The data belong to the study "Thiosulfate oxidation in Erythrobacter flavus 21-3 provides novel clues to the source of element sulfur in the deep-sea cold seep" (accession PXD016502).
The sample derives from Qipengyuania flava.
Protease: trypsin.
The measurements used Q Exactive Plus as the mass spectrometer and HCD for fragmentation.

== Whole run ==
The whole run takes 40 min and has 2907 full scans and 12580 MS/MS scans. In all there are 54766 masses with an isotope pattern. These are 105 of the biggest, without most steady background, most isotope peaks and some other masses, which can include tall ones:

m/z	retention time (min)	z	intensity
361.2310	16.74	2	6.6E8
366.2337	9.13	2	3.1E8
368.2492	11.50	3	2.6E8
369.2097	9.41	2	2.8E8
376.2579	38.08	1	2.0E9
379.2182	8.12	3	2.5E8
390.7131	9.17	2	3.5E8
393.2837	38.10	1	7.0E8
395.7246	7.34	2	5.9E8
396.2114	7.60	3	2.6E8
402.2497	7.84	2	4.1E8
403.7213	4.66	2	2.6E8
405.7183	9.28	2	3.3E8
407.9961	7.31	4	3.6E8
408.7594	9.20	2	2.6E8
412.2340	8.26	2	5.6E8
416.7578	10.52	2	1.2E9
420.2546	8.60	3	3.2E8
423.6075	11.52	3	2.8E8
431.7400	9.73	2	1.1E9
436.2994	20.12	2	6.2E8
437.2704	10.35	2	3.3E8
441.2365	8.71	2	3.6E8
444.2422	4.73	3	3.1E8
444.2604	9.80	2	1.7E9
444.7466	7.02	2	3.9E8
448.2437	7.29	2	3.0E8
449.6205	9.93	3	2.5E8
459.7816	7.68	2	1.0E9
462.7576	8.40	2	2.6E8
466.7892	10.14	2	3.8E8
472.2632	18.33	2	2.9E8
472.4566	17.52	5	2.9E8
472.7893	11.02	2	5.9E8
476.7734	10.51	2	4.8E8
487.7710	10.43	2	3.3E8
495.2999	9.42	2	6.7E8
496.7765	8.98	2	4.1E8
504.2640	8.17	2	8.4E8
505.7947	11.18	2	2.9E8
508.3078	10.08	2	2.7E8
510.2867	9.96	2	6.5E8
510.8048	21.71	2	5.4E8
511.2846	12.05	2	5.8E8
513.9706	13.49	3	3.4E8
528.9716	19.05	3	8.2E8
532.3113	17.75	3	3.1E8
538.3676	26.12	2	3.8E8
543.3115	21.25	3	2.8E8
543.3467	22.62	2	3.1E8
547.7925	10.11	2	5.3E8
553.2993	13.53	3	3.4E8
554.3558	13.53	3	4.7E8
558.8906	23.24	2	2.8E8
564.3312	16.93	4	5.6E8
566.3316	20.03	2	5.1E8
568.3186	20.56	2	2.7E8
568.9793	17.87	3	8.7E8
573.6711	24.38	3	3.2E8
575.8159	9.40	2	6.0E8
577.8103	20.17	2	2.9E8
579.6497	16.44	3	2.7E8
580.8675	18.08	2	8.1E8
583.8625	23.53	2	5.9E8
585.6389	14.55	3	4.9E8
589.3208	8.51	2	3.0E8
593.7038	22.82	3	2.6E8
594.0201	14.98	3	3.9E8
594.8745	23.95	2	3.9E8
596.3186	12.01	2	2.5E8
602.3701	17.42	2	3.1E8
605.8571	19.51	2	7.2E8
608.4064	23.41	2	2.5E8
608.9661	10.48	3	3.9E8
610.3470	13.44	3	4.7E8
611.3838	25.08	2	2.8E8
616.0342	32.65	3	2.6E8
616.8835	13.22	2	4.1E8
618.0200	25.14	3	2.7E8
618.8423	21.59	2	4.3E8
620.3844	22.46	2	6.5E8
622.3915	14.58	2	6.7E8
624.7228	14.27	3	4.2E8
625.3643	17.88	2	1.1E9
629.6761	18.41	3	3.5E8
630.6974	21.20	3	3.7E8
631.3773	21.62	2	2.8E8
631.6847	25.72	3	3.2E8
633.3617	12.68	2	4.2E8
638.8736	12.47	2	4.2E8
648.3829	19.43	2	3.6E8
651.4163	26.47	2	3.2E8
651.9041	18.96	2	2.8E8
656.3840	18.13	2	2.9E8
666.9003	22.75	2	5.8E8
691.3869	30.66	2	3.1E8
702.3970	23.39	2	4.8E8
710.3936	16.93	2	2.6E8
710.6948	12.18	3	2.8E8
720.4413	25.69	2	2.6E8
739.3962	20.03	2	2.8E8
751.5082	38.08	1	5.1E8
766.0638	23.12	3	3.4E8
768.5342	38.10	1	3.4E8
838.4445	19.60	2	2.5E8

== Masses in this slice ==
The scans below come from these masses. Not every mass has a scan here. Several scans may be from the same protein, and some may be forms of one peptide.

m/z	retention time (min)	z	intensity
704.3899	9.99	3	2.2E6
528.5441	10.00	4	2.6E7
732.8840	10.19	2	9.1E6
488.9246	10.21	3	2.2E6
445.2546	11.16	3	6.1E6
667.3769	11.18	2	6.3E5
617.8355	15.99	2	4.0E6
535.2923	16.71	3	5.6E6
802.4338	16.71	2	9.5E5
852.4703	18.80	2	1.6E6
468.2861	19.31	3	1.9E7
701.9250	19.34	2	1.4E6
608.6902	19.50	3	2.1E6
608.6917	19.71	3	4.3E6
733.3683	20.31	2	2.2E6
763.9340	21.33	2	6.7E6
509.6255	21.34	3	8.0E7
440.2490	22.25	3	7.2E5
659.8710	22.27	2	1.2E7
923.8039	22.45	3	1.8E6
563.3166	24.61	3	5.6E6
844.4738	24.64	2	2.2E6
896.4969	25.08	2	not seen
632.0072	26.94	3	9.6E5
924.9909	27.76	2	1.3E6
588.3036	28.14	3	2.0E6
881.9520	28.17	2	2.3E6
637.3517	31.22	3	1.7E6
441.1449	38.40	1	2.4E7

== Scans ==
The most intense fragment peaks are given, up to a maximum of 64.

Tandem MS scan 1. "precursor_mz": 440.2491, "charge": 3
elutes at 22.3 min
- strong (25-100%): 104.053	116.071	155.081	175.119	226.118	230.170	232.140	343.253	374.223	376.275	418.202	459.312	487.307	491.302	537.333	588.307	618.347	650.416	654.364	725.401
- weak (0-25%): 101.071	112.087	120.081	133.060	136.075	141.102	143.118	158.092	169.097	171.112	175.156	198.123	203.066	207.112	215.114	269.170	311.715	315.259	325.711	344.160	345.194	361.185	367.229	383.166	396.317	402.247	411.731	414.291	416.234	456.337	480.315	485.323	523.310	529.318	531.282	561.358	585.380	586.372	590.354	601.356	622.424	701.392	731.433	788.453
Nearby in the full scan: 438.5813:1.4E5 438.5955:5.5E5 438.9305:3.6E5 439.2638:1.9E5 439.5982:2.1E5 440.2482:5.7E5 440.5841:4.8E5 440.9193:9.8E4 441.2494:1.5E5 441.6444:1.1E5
Assignments: 487.307 -> b3; 618.347 -> b4; 588.307 -> y6; 230.170 -> cleaved tag; 418.202 -> y4; 459.312 -> a3; 232.140 -> y2; 374.223 -> b2; 104.053 -> immonium M; 175.119 -> y1; 788.453 -> b6; 701.392 -> y7; 361.185 -> y3; 531.282 -> y5; 158.092 -> y1-NH3; 215.114 -> y2-NH3; 731.433 -> b5; 344.160 -> y3-NH3; 590.354 -> a4; 112.087 -> immonium R-NH3
Putative IDs:
1. [TMT6plex]-SGIMLGLGEGR (confidence 0.99)

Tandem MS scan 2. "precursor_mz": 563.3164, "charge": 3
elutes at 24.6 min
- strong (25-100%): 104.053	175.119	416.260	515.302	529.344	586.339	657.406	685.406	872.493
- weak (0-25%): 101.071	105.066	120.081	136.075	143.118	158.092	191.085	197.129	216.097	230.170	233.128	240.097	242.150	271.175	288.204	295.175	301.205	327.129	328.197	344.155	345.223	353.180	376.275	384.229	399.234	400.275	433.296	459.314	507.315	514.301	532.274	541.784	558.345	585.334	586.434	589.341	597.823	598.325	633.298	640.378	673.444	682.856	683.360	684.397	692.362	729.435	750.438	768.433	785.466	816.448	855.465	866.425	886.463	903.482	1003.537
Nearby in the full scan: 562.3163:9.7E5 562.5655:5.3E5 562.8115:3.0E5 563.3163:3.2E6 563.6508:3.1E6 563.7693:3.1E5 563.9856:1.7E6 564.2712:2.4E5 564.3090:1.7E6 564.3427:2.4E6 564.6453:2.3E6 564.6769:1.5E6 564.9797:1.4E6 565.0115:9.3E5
Assignments: 586.339 -> b4; 685.406 -> b5; 515.302 -> b3; 657.406 -> y6; 104.053 -> immonium M; 416.260 -> y4; 872.493 -> y8; 529.344 -> y5; 175.119 -> y1; 230.170 -> cleaved tag; 345.223 -> y3; 816.448 -> b6; 1003.537 -> y9; 216.097 -> internal SQ; 785.466 -> y7; 768.433 -> y7-NH3; 101.071 -> immonium Q; 558.345 -> a4; 400.275 -> b2; 855.465 -> y8-NH3; 640.378 -> y6-NH3; 301.205 -> b1; 903.482 -> b7; 158.092 -> y1-NH3; 344.155 -> internal SQQ; 399.234 -> y4-NH3; 271.175 -> y2-NH3; 328.197 -> y3-NH3; 242.150 -> internal QL; 288.204 -> y2
Putative IDs:
1. [TMT6plex]-AVDAVMSQQLAGLR (confidence 0.99)

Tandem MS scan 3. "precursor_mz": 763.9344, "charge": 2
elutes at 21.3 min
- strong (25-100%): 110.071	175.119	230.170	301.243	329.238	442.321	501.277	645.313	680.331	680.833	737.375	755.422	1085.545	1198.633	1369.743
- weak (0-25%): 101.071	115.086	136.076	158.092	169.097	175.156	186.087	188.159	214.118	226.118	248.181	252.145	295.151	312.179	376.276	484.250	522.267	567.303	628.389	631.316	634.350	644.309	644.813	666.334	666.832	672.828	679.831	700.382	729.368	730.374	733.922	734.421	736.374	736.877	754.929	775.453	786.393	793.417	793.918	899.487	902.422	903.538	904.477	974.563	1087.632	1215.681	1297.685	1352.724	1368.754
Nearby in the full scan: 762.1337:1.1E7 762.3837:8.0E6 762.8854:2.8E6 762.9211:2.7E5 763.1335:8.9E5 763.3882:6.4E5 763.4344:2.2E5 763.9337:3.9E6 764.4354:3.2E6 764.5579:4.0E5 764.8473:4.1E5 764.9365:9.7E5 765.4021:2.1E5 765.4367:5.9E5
Assignments: 230.170 -> cleaved tag; 329.238 -> b1; 175.119 -> y1; 1198.633 -> y10; 301.243 -> a1; 110.071 -> immonium H; 755.422 -> parent-NH3++; 1085.545 -> y9; 442.321 -> b2; 628.389 -> b4; 158.092 -> y1-NH3; 899.487 -> y7; 1215.681 -> b9; 1087.632 -> b8; 754.929 -> parent-H2O++; 312.179 -> y2; 295.151 -> y2-NH3; 775.453 -> b5; 101.071 -> immonium Q
Putative IDs:
1. [TMT6plex]-VIGEFQALQHR (confidence 0.99)

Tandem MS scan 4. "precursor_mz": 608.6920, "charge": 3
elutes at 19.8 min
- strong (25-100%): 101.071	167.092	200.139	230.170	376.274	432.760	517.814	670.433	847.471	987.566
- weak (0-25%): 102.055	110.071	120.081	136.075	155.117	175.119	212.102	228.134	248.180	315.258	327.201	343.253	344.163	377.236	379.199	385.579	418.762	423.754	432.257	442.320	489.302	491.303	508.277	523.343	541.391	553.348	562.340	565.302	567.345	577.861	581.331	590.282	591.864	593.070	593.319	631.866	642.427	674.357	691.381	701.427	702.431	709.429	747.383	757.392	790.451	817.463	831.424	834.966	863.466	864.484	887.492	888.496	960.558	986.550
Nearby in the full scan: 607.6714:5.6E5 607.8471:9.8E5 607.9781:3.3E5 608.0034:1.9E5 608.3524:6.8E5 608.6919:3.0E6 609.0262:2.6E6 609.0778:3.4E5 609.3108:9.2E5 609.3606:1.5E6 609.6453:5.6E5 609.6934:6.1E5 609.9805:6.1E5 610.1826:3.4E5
Assignments: 432.760 -> b5++; 670.433 -> b4; 847.471 -> y6; 230.170 -> cleaved tag; 376.274 -> y1; 517.814 -> b7++; 691.381 -> y4; 960.558 -> y7; 562.340 -> y3; 489.302 -> b6++; 110.071 -> immonium H; 541.391 -> b3; 442.320 -> b2; 790.451 -> y5; 491.303 -> y2; 102.055 -> immonium E; 631.866 -> b9++; 343.253 -> b1; 674.357 -> y4-NH3; 567.345 -> b8++; 423.754 -> b5-H2O++; 315.258 -> a1
Putative IDs:
1. [TMT6plex]-IVVEH[Carbamidomethyl]LGVEADK[TMT6plex] (confidence 0.90)

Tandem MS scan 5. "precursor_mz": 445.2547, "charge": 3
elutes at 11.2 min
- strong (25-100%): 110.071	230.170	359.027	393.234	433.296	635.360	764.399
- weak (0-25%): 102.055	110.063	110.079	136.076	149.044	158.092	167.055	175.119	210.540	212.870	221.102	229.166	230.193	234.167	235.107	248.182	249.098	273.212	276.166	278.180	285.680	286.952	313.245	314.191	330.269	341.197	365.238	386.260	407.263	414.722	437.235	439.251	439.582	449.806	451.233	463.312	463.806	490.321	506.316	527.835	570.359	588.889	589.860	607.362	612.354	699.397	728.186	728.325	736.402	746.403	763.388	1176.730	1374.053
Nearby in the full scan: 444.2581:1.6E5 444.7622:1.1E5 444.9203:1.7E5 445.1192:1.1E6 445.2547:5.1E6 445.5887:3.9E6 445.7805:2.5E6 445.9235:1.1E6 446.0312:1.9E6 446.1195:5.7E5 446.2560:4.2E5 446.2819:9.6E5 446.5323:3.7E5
Assignments: 110.071 -> immonium H; 230.170 -> cleaved tag; 433.296 -> y2; 764.399 -> b4; 635.360 -> b3; 393.234 -> b1; 506.316 -> b2; 102.055 -> immonium E; 285.680 -> y3++; 570.359 -> y3; 341.197 -> y4-H2O++; 736.402 -> a4; 607.362 -> a3; 451.233 -> b5++; 365.238 -> a1; 136.076 -> immonium Y; 439.582 -> parent-NH3+++; 439.251 -> parent-H2O+++; 699.397 -> y4; 414.722 -> y5++
Putative IDs:
1. [TMT6plex]-YIEEHK[TMT6plex]G (confidence 0.98)

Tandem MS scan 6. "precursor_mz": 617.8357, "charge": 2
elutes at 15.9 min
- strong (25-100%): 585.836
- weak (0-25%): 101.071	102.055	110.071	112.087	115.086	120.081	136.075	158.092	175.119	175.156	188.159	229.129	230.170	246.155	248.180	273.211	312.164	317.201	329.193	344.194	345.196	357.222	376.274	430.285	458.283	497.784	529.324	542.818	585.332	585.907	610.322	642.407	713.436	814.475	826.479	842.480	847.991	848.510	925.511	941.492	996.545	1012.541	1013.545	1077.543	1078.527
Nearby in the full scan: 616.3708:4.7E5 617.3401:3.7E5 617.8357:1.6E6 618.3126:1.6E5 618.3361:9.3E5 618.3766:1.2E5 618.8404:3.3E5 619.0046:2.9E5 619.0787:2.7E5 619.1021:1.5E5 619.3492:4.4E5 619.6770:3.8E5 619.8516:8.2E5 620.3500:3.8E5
Assignments: 585.836 -> parent-CH4SO++; 230.170 -> cleaved tag; 175.119 -> y1; 345.196 -> b1; 842.480 -> b6; 642.407 -> b4; 713.436 -> b5; 826.479 -> y8-CH4SO; 529.324 -> b3; 329.193 -> y3-CH4SO; 158.092 -> y1-NH3; 458.283 -> b2; 246.155 -> y2; 430.285 -> a2; 229.129 -> y2-NH3; 102.055 -> immonium E; 925.511 -> b7-CH4SO; 112.087 -> immonium R-NH3; 317.201 -> a1
Putative IDs:
1. [TMT6plex]-DIALAEM[Oxidation]AR (confidence 0.99)

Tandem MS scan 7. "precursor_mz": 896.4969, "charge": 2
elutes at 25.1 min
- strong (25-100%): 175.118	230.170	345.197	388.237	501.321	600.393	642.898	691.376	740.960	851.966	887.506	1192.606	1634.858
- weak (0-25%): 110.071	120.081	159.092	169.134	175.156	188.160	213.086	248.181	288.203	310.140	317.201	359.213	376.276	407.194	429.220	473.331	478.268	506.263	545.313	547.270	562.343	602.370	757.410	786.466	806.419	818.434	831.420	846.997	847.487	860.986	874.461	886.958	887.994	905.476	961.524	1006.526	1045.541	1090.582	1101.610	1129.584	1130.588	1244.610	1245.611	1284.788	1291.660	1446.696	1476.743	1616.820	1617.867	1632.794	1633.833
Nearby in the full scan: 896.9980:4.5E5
Assignments: 230.170 -> cleaved tag; 501.321 -> b3; 600.393 -> b4; 887.506 -> b6; 691.376 -> y4; 1192.606 -> y8; 851.966 -> b11++; 388.237 -> b2; 887.994 -> parent-NH3++; 317.201 -> b1; 1006.526 -> y7; 786.466 -> b5; 562.343 -> y3; 1101.610 -> b8; 1291.660 -> y9; 806.419 -> y5; 473.331 -> a3; 545.313 -> y3-NH3; 905.476 -> y6; 159.092 -> immonium W
Putative IDs:
1. [TMT6plex]-SALVWTVDEK[TMT6plex]DA (confidence 0.99)

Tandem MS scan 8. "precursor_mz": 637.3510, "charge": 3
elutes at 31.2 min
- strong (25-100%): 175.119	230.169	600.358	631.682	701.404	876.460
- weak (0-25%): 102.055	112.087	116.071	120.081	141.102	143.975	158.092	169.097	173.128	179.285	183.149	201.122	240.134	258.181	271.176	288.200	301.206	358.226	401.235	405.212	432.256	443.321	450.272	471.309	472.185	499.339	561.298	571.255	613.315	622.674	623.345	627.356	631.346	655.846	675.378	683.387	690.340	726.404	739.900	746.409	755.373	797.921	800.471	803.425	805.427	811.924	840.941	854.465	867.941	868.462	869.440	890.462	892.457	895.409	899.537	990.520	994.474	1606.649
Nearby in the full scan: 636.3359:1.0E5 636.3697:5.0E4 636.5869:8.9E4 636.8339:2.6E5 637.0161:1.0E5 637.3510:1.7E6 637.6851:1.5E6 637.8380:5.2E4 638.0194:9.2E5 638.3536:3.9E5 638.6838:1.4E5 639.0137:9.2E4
Assignments: -
Putative IDs: no peptide assigned

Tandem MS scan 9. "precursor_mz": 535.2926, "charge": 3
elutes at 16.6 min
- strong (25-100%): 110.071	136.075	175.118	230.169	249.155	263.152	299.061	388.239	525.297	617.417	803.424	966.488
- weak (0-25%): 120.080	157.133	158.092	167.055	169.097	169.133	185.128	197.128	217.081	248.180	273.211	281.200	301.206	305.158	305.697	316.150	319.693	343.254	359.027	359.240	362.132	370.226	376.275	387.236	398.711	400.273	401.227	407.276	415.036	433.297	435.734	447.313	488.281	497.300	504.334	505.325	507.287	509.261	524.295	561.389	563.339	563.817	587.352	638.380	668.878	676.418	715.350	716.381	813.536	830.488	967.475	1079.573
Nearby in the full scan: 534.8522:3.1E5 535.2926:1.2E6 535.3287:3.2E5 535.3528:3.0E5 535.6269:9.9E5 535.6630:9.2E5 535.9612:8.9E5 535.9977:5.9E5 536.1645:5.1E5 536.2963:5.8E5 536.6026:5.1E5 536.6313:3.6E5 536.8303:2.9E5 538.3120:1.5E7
Assignments: 525.297 -> b3; 110.071 -> immonium H; 263.152 -> b3++; 136.075 -> immonium Y; 803.424 -> y7; 175.118 -> y1; 388.239 -> b2; 966.488 -> y8; 230.169 -> cleaved tag; 319.693 -> b4++; 587.352 -> y5; 497.300 -> a3; 185.128 -> internal IA; 488.281 -> y4; 301.206 -> b1; 638.380 -> b4; 157.133 -> internal IA-CO; 401.227 -> b5++; 158.092 -> y1-NH3; 435.734 -> b6-H2O++; 359.240 -> y3; 509.261 -> b7++; 1079.573 -> y9; 507.287 -> b3-H2O; 316.150 -> internal SEV; 370.226 -> b2-H2O; 217.081 -> internal SE; 273.211 -> a1
Putative IDs:
1. [TMT6plex]-ASHLYSEVEIAR (confidence 0.99)

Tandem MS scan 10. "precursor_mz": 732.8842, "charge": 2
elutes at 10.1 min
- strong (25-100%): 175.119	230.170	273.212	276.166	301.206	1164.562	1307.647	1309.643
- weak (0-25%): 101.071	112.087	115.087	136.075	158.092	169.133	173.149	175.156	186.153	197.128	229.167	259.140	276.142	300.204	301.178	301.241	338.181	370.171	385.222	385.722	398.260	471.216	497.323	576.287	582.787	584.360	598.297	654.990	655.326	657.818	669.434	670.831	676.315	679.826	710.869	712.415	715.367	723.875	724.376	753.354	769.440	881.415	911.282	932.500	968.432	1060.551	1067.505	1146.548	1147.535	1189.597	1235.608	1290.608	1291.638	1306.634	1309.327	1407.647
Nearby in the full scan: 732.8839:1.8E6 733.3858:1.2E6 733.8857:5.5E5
Assignments: 1164.562 -> y10; 301.206 -> b1; 230.170 -> cleaved tag; 276.166 -> y2; 273.212 -> a1; 175.119 -> y1; 968.432 -> y8; 769.440 -> b6; 136.075 -> immonium Y; 1189.597 -> b9; 724.376 -> parent-NH3++; 497.323 -> b3; 712.415 -> b5; 169.133 -> internal PV-CO; 259.140 -> y2-NH3; 932.500 -> b7; 158.092 -> y1-NH3; 1060.551 -> b8; 584.360 -> b4; 723.875 -> parent-H2O++; 753.354 -> y6; 398.260 -> b2; 582.787 -> y10++; 1147.535 -> y10-NH3; 881.415 -> y7; 1067.505 -> y9; 101.071 -> immonium Q; 197.128 -> internal PV; 1146.548 -> y10-H2O; 112.087 -> immonium R-NH3
Putative IDs:
1. [TMT6plex]-APVSQGYQETR (confidence 0.99)

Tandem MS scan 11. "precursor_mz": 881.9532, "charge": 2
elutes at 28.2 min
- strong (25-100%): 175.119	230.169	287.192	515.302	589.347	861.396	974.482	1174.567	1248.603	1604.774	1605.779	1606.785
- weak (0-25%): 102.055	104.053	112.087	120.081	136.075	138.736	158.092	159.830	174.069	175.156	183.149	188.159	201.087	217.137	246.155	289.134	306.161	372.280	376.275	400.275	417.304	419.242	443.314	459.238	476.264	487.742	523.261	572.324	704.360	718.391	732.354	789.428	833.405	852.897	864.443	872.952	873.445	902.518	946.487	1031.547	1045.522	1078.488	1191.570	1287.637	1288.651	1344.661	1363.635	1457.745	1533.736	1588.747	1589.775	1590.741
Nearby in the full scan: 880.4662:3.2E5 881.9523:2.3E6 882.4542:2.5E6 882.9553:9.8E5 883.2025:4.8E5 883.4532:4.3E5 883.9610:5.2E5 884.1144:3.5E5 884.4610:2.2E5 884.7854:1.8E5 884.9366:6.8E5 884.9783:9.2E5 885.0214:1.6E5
Assignments: 515.302 -> b3; 1248.603 -> y11; 230.169 -> cleaved tag; 175.119 -> y1; 589.347 -> y5; 861.396 -> b6; 1174.567 -> b9; 287.192 -> b1; 974.482 -> b7; 400.275 -> b2; 902.518 -> y8; 873.445 -> parent-NH3++; 1045.522 -> b8; 289.134 -> y2-NH3; 372.280 -> a2; 872.952 -> parent-H2O++; 789.428 -> y7; 1344.661 -> b11; 1363.635 -> y12; 476.264 -> y4; 158.092 -> y1-NH3; 201.087 -> internal AE; 572.324 -> b4; 732.354 -> b5; 833.405 -> a6; 112.087 -> immonium R-NH3; 102.055 -> immonium E; 1287.637 -> b10; 718.391 -> y6; 1457.745 -> b12; 1031.547 -> y9; 459.238 -> y4-NH3; 306.161 -> y2; 104.053 -> immonium M; 704.360 -> a5; 946.487 -> a7; 419.242 -> y3; 1191.570 -> y10
Putative IDs:
1. [TMT6plex]-GLDGC[Carbamidomethyl]EIAELGLMR (confidence 0.99)

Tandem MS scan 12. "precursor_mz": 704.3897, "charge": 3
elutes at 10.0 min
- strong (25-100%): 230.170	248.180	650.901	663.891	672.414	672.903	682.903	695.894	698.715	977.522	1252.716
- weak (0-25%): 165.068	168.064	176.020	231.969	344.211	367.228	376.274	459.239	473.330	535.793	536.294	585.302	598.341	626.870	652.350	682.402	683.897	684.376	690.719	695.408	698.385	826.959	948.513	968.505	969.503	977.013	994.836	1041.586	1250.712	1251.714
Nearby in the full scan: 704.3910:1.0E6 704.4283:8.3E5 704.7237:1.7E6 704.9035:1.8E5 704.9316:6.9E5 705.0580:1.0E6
Assignments: 698.715 -> parent-NH3+++; 230.170 -> cleaved tag; 459.239 -> b2; 698.385 -> parent-H2O+++; 1041.586 -> y7; 826.959 -> y13++; 473.330 -> y2; 376.274 -> y1; 344.211 -> b1; 535.793 -> b8++
Putative IDs:
1. [TMT6plex]-NDLSSAPRPEGERPK[TMT6plex] (confidence 0.70)
2. another sequence or form (confidence 0.30)

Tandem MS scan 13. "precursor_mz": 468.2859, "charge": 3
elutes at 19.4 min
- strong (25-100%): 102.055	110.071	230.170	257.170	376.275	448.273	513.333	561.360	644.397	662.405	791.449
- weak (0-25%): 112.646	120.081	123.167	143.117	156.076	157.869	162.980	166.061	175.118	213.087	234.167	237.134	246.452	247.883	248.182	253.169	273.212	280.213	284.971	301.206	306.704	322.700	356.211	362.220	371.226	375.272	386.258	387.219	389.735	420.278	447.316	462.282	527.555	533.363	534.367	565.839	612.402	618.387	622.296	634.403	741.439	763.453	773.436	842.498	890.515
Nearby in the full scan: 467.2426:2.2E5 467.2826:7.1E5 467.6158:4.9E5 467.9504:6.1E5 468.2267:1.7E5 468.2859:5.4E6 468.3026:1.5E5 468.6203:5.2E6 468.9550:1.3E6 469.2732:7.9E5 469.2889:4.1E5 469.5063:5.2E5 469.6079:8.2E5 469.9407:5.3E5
Assignments: 376.275 -> y1; 257.170 -> y2++; 110.071 -> immonium H; 513.333 -> y2; 791.449 -> b5; 230.170 -> cleaved tag; 448.273 -> b2; 561.360 -> b3; 662.405 -> b4; 644.397 -> b4-H2O; 102.055 -> immonium E; 120.081 -> immonium F; 301.206 -> b1; 763.453 -> a5; 612.402 -> y3; 306.704 -> y3++; 773.436 -> b5-H2O; 890.515 -> b6; 420.278 -> a2; 362.220 -> y4-H2O++; 741.439 -> y4; 237.134 -> internal VH; 533.363 -> a3; 842.498 -> y5; 273.212 -> a1; 371.226 -> y4++; 462.282 -> parent-H2O+++
Putative IDs:
1. [TMT6plex]-AFLTEVHK[TMT6plex] (confidence 0.99)

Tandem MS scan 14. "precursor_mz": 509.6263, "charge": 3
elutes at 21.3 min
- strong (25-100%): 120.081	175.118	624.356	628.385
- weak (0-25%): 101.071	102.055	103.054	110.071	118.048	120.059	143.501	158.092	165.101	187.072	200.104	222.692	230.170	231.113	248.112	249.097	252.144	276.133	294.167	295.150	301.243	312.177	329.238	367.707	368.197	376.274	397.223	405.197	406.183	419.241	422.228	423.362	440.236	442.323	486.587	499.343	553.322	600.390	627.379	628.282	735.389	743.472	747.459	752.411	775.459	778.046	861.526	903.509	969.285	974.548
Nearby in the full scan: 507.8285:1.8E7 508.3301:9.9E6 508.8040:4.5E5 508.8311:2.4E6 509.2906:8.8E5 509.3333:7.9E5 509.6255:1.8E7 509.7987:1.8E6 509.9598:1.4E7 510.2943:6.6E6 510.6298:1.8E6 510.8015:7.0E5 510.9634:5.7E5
The same neutral mass as scan 3, in a different charge state and at about the same time. Shared peaks include scan 3's b1, b2, b4, b5, y1 and y2.
Assignments: 120.081 -> immonium F; 628.385 -> b4; 624.356 -> y5; 175.118 -> y1; 553.322 -> y4; 329.238 -> b1; 499.343 -> b3; 600.390 -> a4; 442.323 -> b2; 440.236 -> y3; 101.071 -> immonium Q; 775.459 -> b5; 230.170 -> cleaved tag; 735.389 -> y6-NH3; 312.177 -> y2; 110.071 -> immonium H; 752.411 -> y6; 295.150 -> y2-NH3; 102.055 -> immonium E; 301.243 -> a1; 903.509 -> b6; 276.133 -> internal FQ; 747.459 -> a5; 974.548 -> b7; 187.072 -> internal GE; 368.197 -> y6-NH3++; 294.167 -> y2-H2O; 200.104 -> internal QA; 158.092 -> y1-NH3; 422.228 -> y3-H2O
Putative IDs:
1. [TMT6plex]-VIGEFQALQHR (confidence 0.99)

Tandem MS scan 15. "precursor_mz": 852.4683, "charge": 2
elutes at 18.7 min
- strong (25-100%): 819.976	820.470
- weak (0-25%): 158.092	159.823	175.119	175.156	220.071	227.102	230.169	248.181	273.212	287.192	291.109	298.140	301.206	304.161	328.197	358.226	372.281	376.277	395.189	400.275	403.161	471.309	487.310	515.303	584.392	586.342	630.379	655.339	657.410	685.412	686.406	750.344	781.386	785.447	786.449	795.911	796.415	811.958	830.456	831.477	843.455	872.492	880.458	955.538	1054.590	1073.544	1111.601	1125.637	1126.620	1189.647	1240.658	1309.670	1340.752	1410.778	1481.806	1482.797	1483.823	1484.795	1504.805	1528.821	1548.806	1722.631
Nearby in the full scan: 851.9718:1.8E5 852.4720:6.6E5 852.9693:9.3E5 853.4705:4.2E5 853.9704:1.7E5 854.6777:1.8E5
Against scan 2, the neutral mass is about 15.99 Da heavier. Recurring here: that scan's b1, b2, b3, b4, b5, y1, y6 and y8.
Assignments: 820.470 -> parent-CH4SO++; 230.169 -> cleaved tag; 515.303 -> b3; 175.119 -> y1; 301.206 -> b1; 657.410 -> y6; 1125.637 -> y11-CH4SO; 843.455 -> parent-H2O++; 400.275 -> b2; 685.412 -> b5; 273.212 -> a1; 586.342 -> b4; 1240.658 -> y12-CH4SO; 955.538 -> y9-CH4SO; 158.092 -> y1-NH3; 872.492 -> y8; 1111.601 -> b9-CH4SO; 1189.647 -> y11; 328.197 -> y3-NH3; 372.281 -> a2; 487.310 -> a3
Putative IDs:
1. [TMT6plex]-AVDAVM[Oxidation]SQQLAGLR (confidence 0.99)

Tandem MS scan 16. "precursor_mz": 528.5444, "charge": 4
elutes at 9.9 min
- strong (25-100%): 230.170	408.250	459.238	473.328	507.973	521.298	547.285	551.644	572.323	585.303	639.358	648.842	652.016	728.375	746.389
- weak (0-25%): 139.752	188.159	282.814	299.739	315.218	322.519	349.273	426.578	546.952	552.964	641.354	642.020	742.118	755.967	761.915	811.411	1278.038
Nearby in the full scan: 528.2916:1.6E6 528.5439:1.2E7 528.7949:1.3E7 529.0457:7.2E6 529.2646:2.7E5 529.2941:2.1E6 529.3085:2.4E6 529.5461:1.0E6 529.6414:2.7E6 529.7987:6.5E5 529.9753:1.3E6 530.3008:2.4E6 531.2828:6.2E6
Assignments: 639.358 -> y9-NH3++; 408.250 -> y5++; 459.238 -> b2; 473.328 -> y2; 230.170 -> cleaved tag; 521.298 -> y7++; 551.644 -> y13+++; 572.323 -> b3; 728.375 -> b5-H2O; 547.285 -> b13+++ 13C; 746.389 -> b5; 648.842 -> b10++; 811.411 -> b13-NH3++; 546.952 -> b13+++; 315.218 -> y3++; 761.915 -> y12-NH3++
Putative IDs:
1. [TMT6plex]-NDLSSAPRPEGERPK[TMT6plex] (confidence 0.95)

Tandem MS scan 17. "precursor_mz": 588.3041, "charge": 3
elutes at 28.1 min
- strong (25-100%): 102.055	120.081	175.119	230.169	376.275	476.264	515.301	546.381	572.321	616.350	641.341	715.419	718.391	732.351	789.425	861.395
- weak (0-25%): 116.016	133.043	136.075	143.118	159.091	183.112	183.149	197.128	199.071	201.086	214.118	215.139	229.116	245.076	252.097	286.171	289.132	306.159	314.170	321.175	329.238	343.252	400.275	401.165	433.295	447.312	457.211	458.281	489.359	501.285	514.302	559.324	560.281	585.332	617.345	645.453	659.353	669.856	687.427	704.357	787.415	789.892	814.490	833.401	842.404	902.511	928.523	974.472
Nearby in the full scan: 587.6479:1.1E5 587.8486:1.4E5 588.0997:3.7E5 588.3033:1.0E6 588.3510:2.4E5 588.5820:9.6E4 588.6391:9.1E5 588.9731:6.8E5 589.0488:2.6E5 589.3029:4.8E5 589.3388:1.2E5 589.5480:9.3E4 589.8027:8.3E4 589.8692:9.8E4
The same neutral mass as scan 11, at another charge and at about the same time. Recurring here: scan 11's b6, b7, y1, y2, y4, y6, y7 and y8.
Assignments: 861.395 -> b6; 789.425 -> y7; 230.169 -> cleaved tag; 476.264 -> y4; 102.055 -> immonium E; 718.391 -> y6; 515.301 -> b3; 175.119 -> y1; 732.351 -> b5; 572.321 -> b4; 833.401 -> a6; 704.357 -> a5; 400.275 -> b2; 902.511 -> y8; 289.132 -> y2-NH3; 133.043 -> immonium C(cam); 974.472 -> b7; 306.159 -> y2; 314.170 -> internal EIA
Putative IDs:
1. [TMT6plex]-GLDGC[Carbamidomethyl]EIAELGLMR (confidence 0.99)

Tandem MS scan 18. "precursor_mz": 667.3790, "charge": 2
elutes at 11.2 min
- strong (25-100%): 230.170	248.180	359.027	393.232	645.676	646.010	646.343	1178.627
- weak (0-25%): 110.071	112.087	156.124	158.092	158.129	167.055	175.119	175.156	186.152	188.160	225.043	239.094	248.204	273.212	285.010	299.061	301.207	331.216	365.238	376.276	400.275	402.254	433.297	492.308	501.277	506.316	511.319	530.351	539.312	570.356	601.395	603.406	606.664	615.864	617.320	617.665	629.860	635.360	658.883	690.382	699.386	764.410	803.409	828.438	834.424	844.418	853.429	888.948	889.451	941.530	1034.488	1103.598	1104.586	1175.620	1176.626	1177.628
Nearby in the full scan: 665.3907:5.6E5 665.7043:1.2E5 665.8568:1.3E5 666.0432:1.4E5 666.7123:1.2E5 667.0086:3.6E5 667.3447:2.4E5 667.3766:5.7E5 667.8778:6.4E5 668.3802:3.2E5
Same neutral mass as scan 5, at another charge and at about the same time. Recurring here: scan 5's b1, b2, b3, b4, y2 and y3.
Assignments: 230.170 -> cleaved tag; 393.232 -> b1; 570.356 -> y3; 110.071 -> immonium H; 764.410 -> b4; 433.297 -> y2; 365.238 -> a1; 635.360 -> b3; 506.316 -> b2; 941.530 -> y6; 828.438 -> y5; 629.860 -> b6++
Putative IDs:
1. [TMT6plex]-YIEEHK[TMT6plex]G (confidence 0.99)

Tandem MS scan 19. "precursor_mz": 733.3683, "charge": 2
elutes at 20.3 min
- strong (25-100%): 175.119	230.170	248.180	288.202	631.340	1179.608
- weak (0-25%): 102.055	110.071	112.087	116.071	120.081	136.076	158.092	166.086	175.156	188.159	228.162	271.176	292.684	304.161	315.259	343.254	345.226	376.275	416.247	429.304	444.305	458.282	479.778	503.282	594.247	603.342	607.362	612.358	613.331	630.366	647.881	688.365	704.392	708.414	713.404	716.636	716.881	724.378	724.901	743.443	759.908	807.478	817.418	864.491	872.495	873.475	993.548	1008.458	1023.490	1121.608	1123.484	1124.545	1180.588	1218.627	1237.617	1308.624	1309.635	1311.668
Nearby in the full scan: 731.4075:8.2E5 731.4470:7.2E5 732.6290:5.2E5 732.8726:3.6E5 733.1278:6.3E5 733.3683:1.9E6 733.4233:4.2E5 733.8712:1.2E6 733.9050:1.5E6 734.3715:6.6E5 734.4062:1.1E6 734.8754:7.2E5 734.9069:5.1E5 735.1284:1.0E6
Assignments: 230.170 -> cleaved tag; 175.119 -> y1; 343.254 -> b1; 458.282 -> b2; 315.259 -> a1; 1008.458 -> y8; 158.092 -> y1-NH3; 872.495 -> b6; 743.443 -> b5; 630.366 -> b4; 594.247 -> y4; 1123.484 -> y9; 612.358 -> b4-H2O; 112.087 -> immonium R-NH3; 102.055 -> immonium E
Putative IDs:
1. [TMT6plex]-LDTALEC[Carbamidomethyl]QMR (confidence 0.99)

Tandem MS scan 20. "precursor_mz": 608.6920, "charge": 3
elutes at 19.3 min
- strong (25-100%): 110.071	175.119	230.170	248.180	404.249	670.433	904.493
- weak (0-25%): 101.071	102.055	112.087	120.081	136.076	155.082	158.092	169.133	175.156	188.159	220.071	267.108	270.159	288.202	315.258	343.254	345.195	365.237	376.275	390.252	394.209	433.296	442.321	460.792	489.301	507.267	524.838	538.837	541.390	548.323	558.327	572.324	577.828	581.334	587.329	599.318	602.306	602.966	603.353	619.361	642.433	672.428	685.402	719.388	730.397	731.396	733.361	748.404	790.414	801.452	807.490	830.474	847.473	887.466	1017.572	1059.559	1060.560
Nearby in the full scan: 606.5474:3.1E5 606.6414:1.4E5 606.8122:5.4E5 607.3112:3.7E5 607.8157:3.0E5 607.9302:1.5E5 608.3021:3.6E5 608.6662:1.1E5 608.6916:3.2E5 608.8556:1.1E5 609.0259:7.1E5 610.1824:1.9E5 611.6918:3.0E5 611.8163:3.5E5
The same precursor as scan 4. A modification may sit on another residue here, which would move the fragments between the two sites. Shared peaks include scan 4's b1, b2, b3, b4 and y1.
Assignments: 110.071 -> immonium H; 670.433 -> b4; 230.170 -> cleaved tag; 404.249 -> b5++; 904.493 -> y6; 489.301 -> b7++; 748.404 -> y4; 376.275 -> y1; 541.390 -> b3; 619.361 -> y3; 442.321 -> b2; 343.254 -> b1; 807.490 -> b5; 847.473 -> y5; 548.323 -> y2; 460.792 -> b6++; 102.055 -> immonium E; 887.466 -> y6-NH3; 538.837 -> b8++; 1017.572 -> y7; 603.353 -> b9++; 315.258 -> a1; 267.108 -> internal EH; 730.397 -> y4-H2O
Putative IDs:
1. [TMT6plex]-IVVEHLGVEAD[Carbamidomethyl]K[TMT6plex] (confidence 0.90)

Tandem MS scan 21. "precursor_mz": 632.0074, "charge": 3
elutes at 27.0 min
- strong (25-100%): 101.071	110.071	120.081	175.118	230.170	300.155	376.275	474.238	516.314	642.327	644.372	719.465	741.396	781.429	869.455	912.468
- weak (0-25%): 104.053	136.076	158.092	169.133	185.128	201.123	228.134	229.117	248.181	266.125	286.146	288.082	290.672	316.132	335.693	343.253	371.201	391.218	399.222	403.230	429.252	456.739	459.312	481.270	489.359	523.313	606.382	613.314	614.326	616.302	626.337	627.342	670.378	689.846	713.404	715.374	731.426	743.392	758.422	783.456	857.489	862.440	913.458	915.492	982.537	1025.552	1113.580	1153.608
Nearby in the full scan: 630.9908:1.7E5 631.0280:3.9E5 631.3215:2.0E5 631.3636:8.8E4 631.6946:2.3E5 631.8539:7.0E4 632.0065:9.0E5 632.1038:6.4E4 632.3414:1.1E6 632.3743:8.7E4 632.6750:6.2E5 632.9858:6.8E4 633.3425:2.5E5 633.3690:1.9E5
Assignments: 642.327 -> b4; 175.118 -> y1; 781.429 -> y6; 230.170 -> cleaved tag; 741.396 -> b5; 110.071 -> immonium H; 869.455 -> b6; 474.238 -> b2; 101.071 -> immonium Q; 912.468 -> y7; 644.372 -> y5; 516.314 -> y4; 391.218 -> y6++; 1025.552 -> y8; 982.537 -> b7; 104.053 -> immonium M; 201.123 -> internal VE-CO; 1153.608 -> y9; 228.134 -> internal VQ; 713.404 -> a5; 229.117 -> internal VE; 689.846 -> b10++; 266.125 -> internal HQ; 403.230 -> y3; 158.092 -> y1-NH3; 1113.580 -> b8; 627.342 -> y5-NH3; 456.739 -> y7++
Putative IDs:
1. [TMT6plex]-DEPAVQLMHQLVER (confidence 0.99)

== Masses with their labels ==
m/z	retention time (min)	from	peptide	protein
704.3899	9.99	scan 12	[TMT6plex]-NDLSSAPRPEGERPK[TMT6plex] (uncertain)	lipA, if the peptide is right
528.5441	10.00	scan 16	[TMT6plex]-NDLSSAPRPEGERPK[TMT6plex]	lipA
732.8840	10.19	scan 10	[TMT6plex]-APVSQGYQETR	lipA
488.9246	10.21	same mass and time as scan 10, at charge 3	[TMT6plex]-APVSQGYQETR	lipA
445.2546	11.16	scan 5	[TMT6plex]-YIEEHK[TMT6plex]G	acpP
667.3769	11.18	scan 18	[TMT6plex]-YIEEHK[TMT6plex]G	acpP
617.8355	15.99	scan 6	[TMT6plex]-DIALAEM[Oxidation]AR	Dihydroorotase (A0A3T1CGK4)
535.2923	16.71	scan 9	[TMT6plex]-ASHLYSEVEIAR	Isovaleryl-CoA dehydrogenase (A0A3T1CDZ4)
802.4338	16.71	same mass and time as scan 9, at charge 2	[TMT6plex]-ASHLYSEVEIAR	Isovaleryl-CoA dehydrogenase (A0A3T1CDZ4)
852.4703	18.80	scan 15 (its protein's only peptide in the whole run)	[TMT6plex]-AVDAVM[Oxidation]SQQLAGLR	Activator of Hsp90 ATPase homologue 1/2-like C-terminal domain-containing protein (A0A3T1CJS3) (rests on one peptide)
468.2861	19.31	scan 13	[TMT6plex]-AFLTEVHK[TMT6plex]	Ubiquinone biosynthesis protein UbiH (A0A5P6NE70)
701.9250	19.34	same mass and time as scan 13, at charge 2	[TMT6plex]-AFLTEVHK[TMT6plex]	Ubiquinone biosynthesis protein UbiH (A0A5P6NE70)
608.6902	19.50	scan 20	[TMT6plex]-IVVEHLGVEAD[Carbamidomethyl]K[TMT6plex]	acpP
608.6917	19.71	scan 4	[TMT6plex]-IVVEH[Carbamidomethyl]LGVEADK[TMT6plex]	acpP
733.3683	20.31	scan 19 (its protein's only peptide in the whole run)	[TMT6plex]-LDTALEC[Carbamidomethyl]QMR	CN hydrolase domain-containing protein (A0A5P6N7G1) (rests on one peptide)
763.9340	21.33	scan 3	[TMT6plex]-VIGEFQALQHR	Isovaleryl-CoA dehydrogenase (A0A3T1CDZ4)
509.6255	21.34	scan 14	[TMT6plex]-VIGEFQALQHR	Isovaleryl-CoA dehydrogenase (A0A3T1CDZ4)
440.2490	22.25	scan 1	[TMT6plex]-SGIMLGLGEGR	lipA
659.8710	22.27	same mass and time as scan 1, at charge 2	[TMT6plex]-SGIMLGLGEGR	lipA
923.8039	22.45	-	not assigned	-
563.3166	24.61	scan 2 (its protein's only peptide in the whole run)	[TMT6plex]-AVDAVMSQQLAGLR	Activator of Hsp90 ATPase homologue 1/2-like C-terminal domain-containing protein (A0A3T1CJS3) (rests on one peptide)
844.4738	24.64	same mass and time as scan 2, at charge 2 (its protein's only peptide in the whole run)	[TMT6plex]-AVDAVMSQQLAGLR	Activator of Hsp90 ATPase homologue 1/2-like C-terminal domain-containing protein (A0A3T1CJS3) (rests on one peptide)
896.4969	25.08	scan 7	[TMT6plex]-SALVWTVDEK[TMT6plex]DA	Ubiquinone biosynthesis protein UbiH (A0A5P6NE70)
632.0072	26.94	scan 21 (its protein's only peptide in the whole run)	[TMT6plex]-DEPAVQLMHQLVER	ydiU (rests on one peptide)
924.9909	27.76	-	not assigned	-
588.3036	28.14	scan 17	[TMT6plex]-GLDGC[Carbamidomethyl]EIAELGLMR	Dihydroorotase (A0A3T1CGK4)
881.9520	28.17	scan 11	[TMT6plex]-GLDGC[Carbamidomethyl]EIAELGLMR	Dihydroorotase (A0A3T1CGK4)
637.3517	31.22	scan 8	not assigned	-
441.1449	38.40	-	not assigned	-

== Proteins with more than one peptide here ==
- Scans 1, 10 and 16: 3 peptides of Lipoyl synthase (lipA, A0A3T1CJ75, Qipengyuania flava). These scans cover residues 6-20, 32-42 and 218-228 of its 317 residues. Scan 12 may belong here too.
- Scans 3, 9 and 14: 2 peptides of Isovaleryl-CoA dehydrogenase (EKJ_00420, A0A3T1CDZ4, Qipengyuania flava). These scans cover residues 273-295 of its 379 residues.
- Scans 4, 5, 18 and 20: 2 peptides of Acyl carrier protein (acpP, A0A222EVL6, Qipengyuania flava). These scans cover residues 11-22 and 72-78 of its 78 residues.
- Scans 6, 11 and 17: 2 peptides of Dihydroorotase (pyrC_1, A0A3T1CGK4, Qipengyuania flava). These scans cover residues 116-129 and 204-212 of its 409 residues.
- Scans 7 and 13: 2 peptides of Ubiquinone biosynthesis protein UbiH (D0Y83_13975, A0A5P6NE70, Qipengyuania flava). These scans cover residues 225-236 and 246-253 of its 404 residues.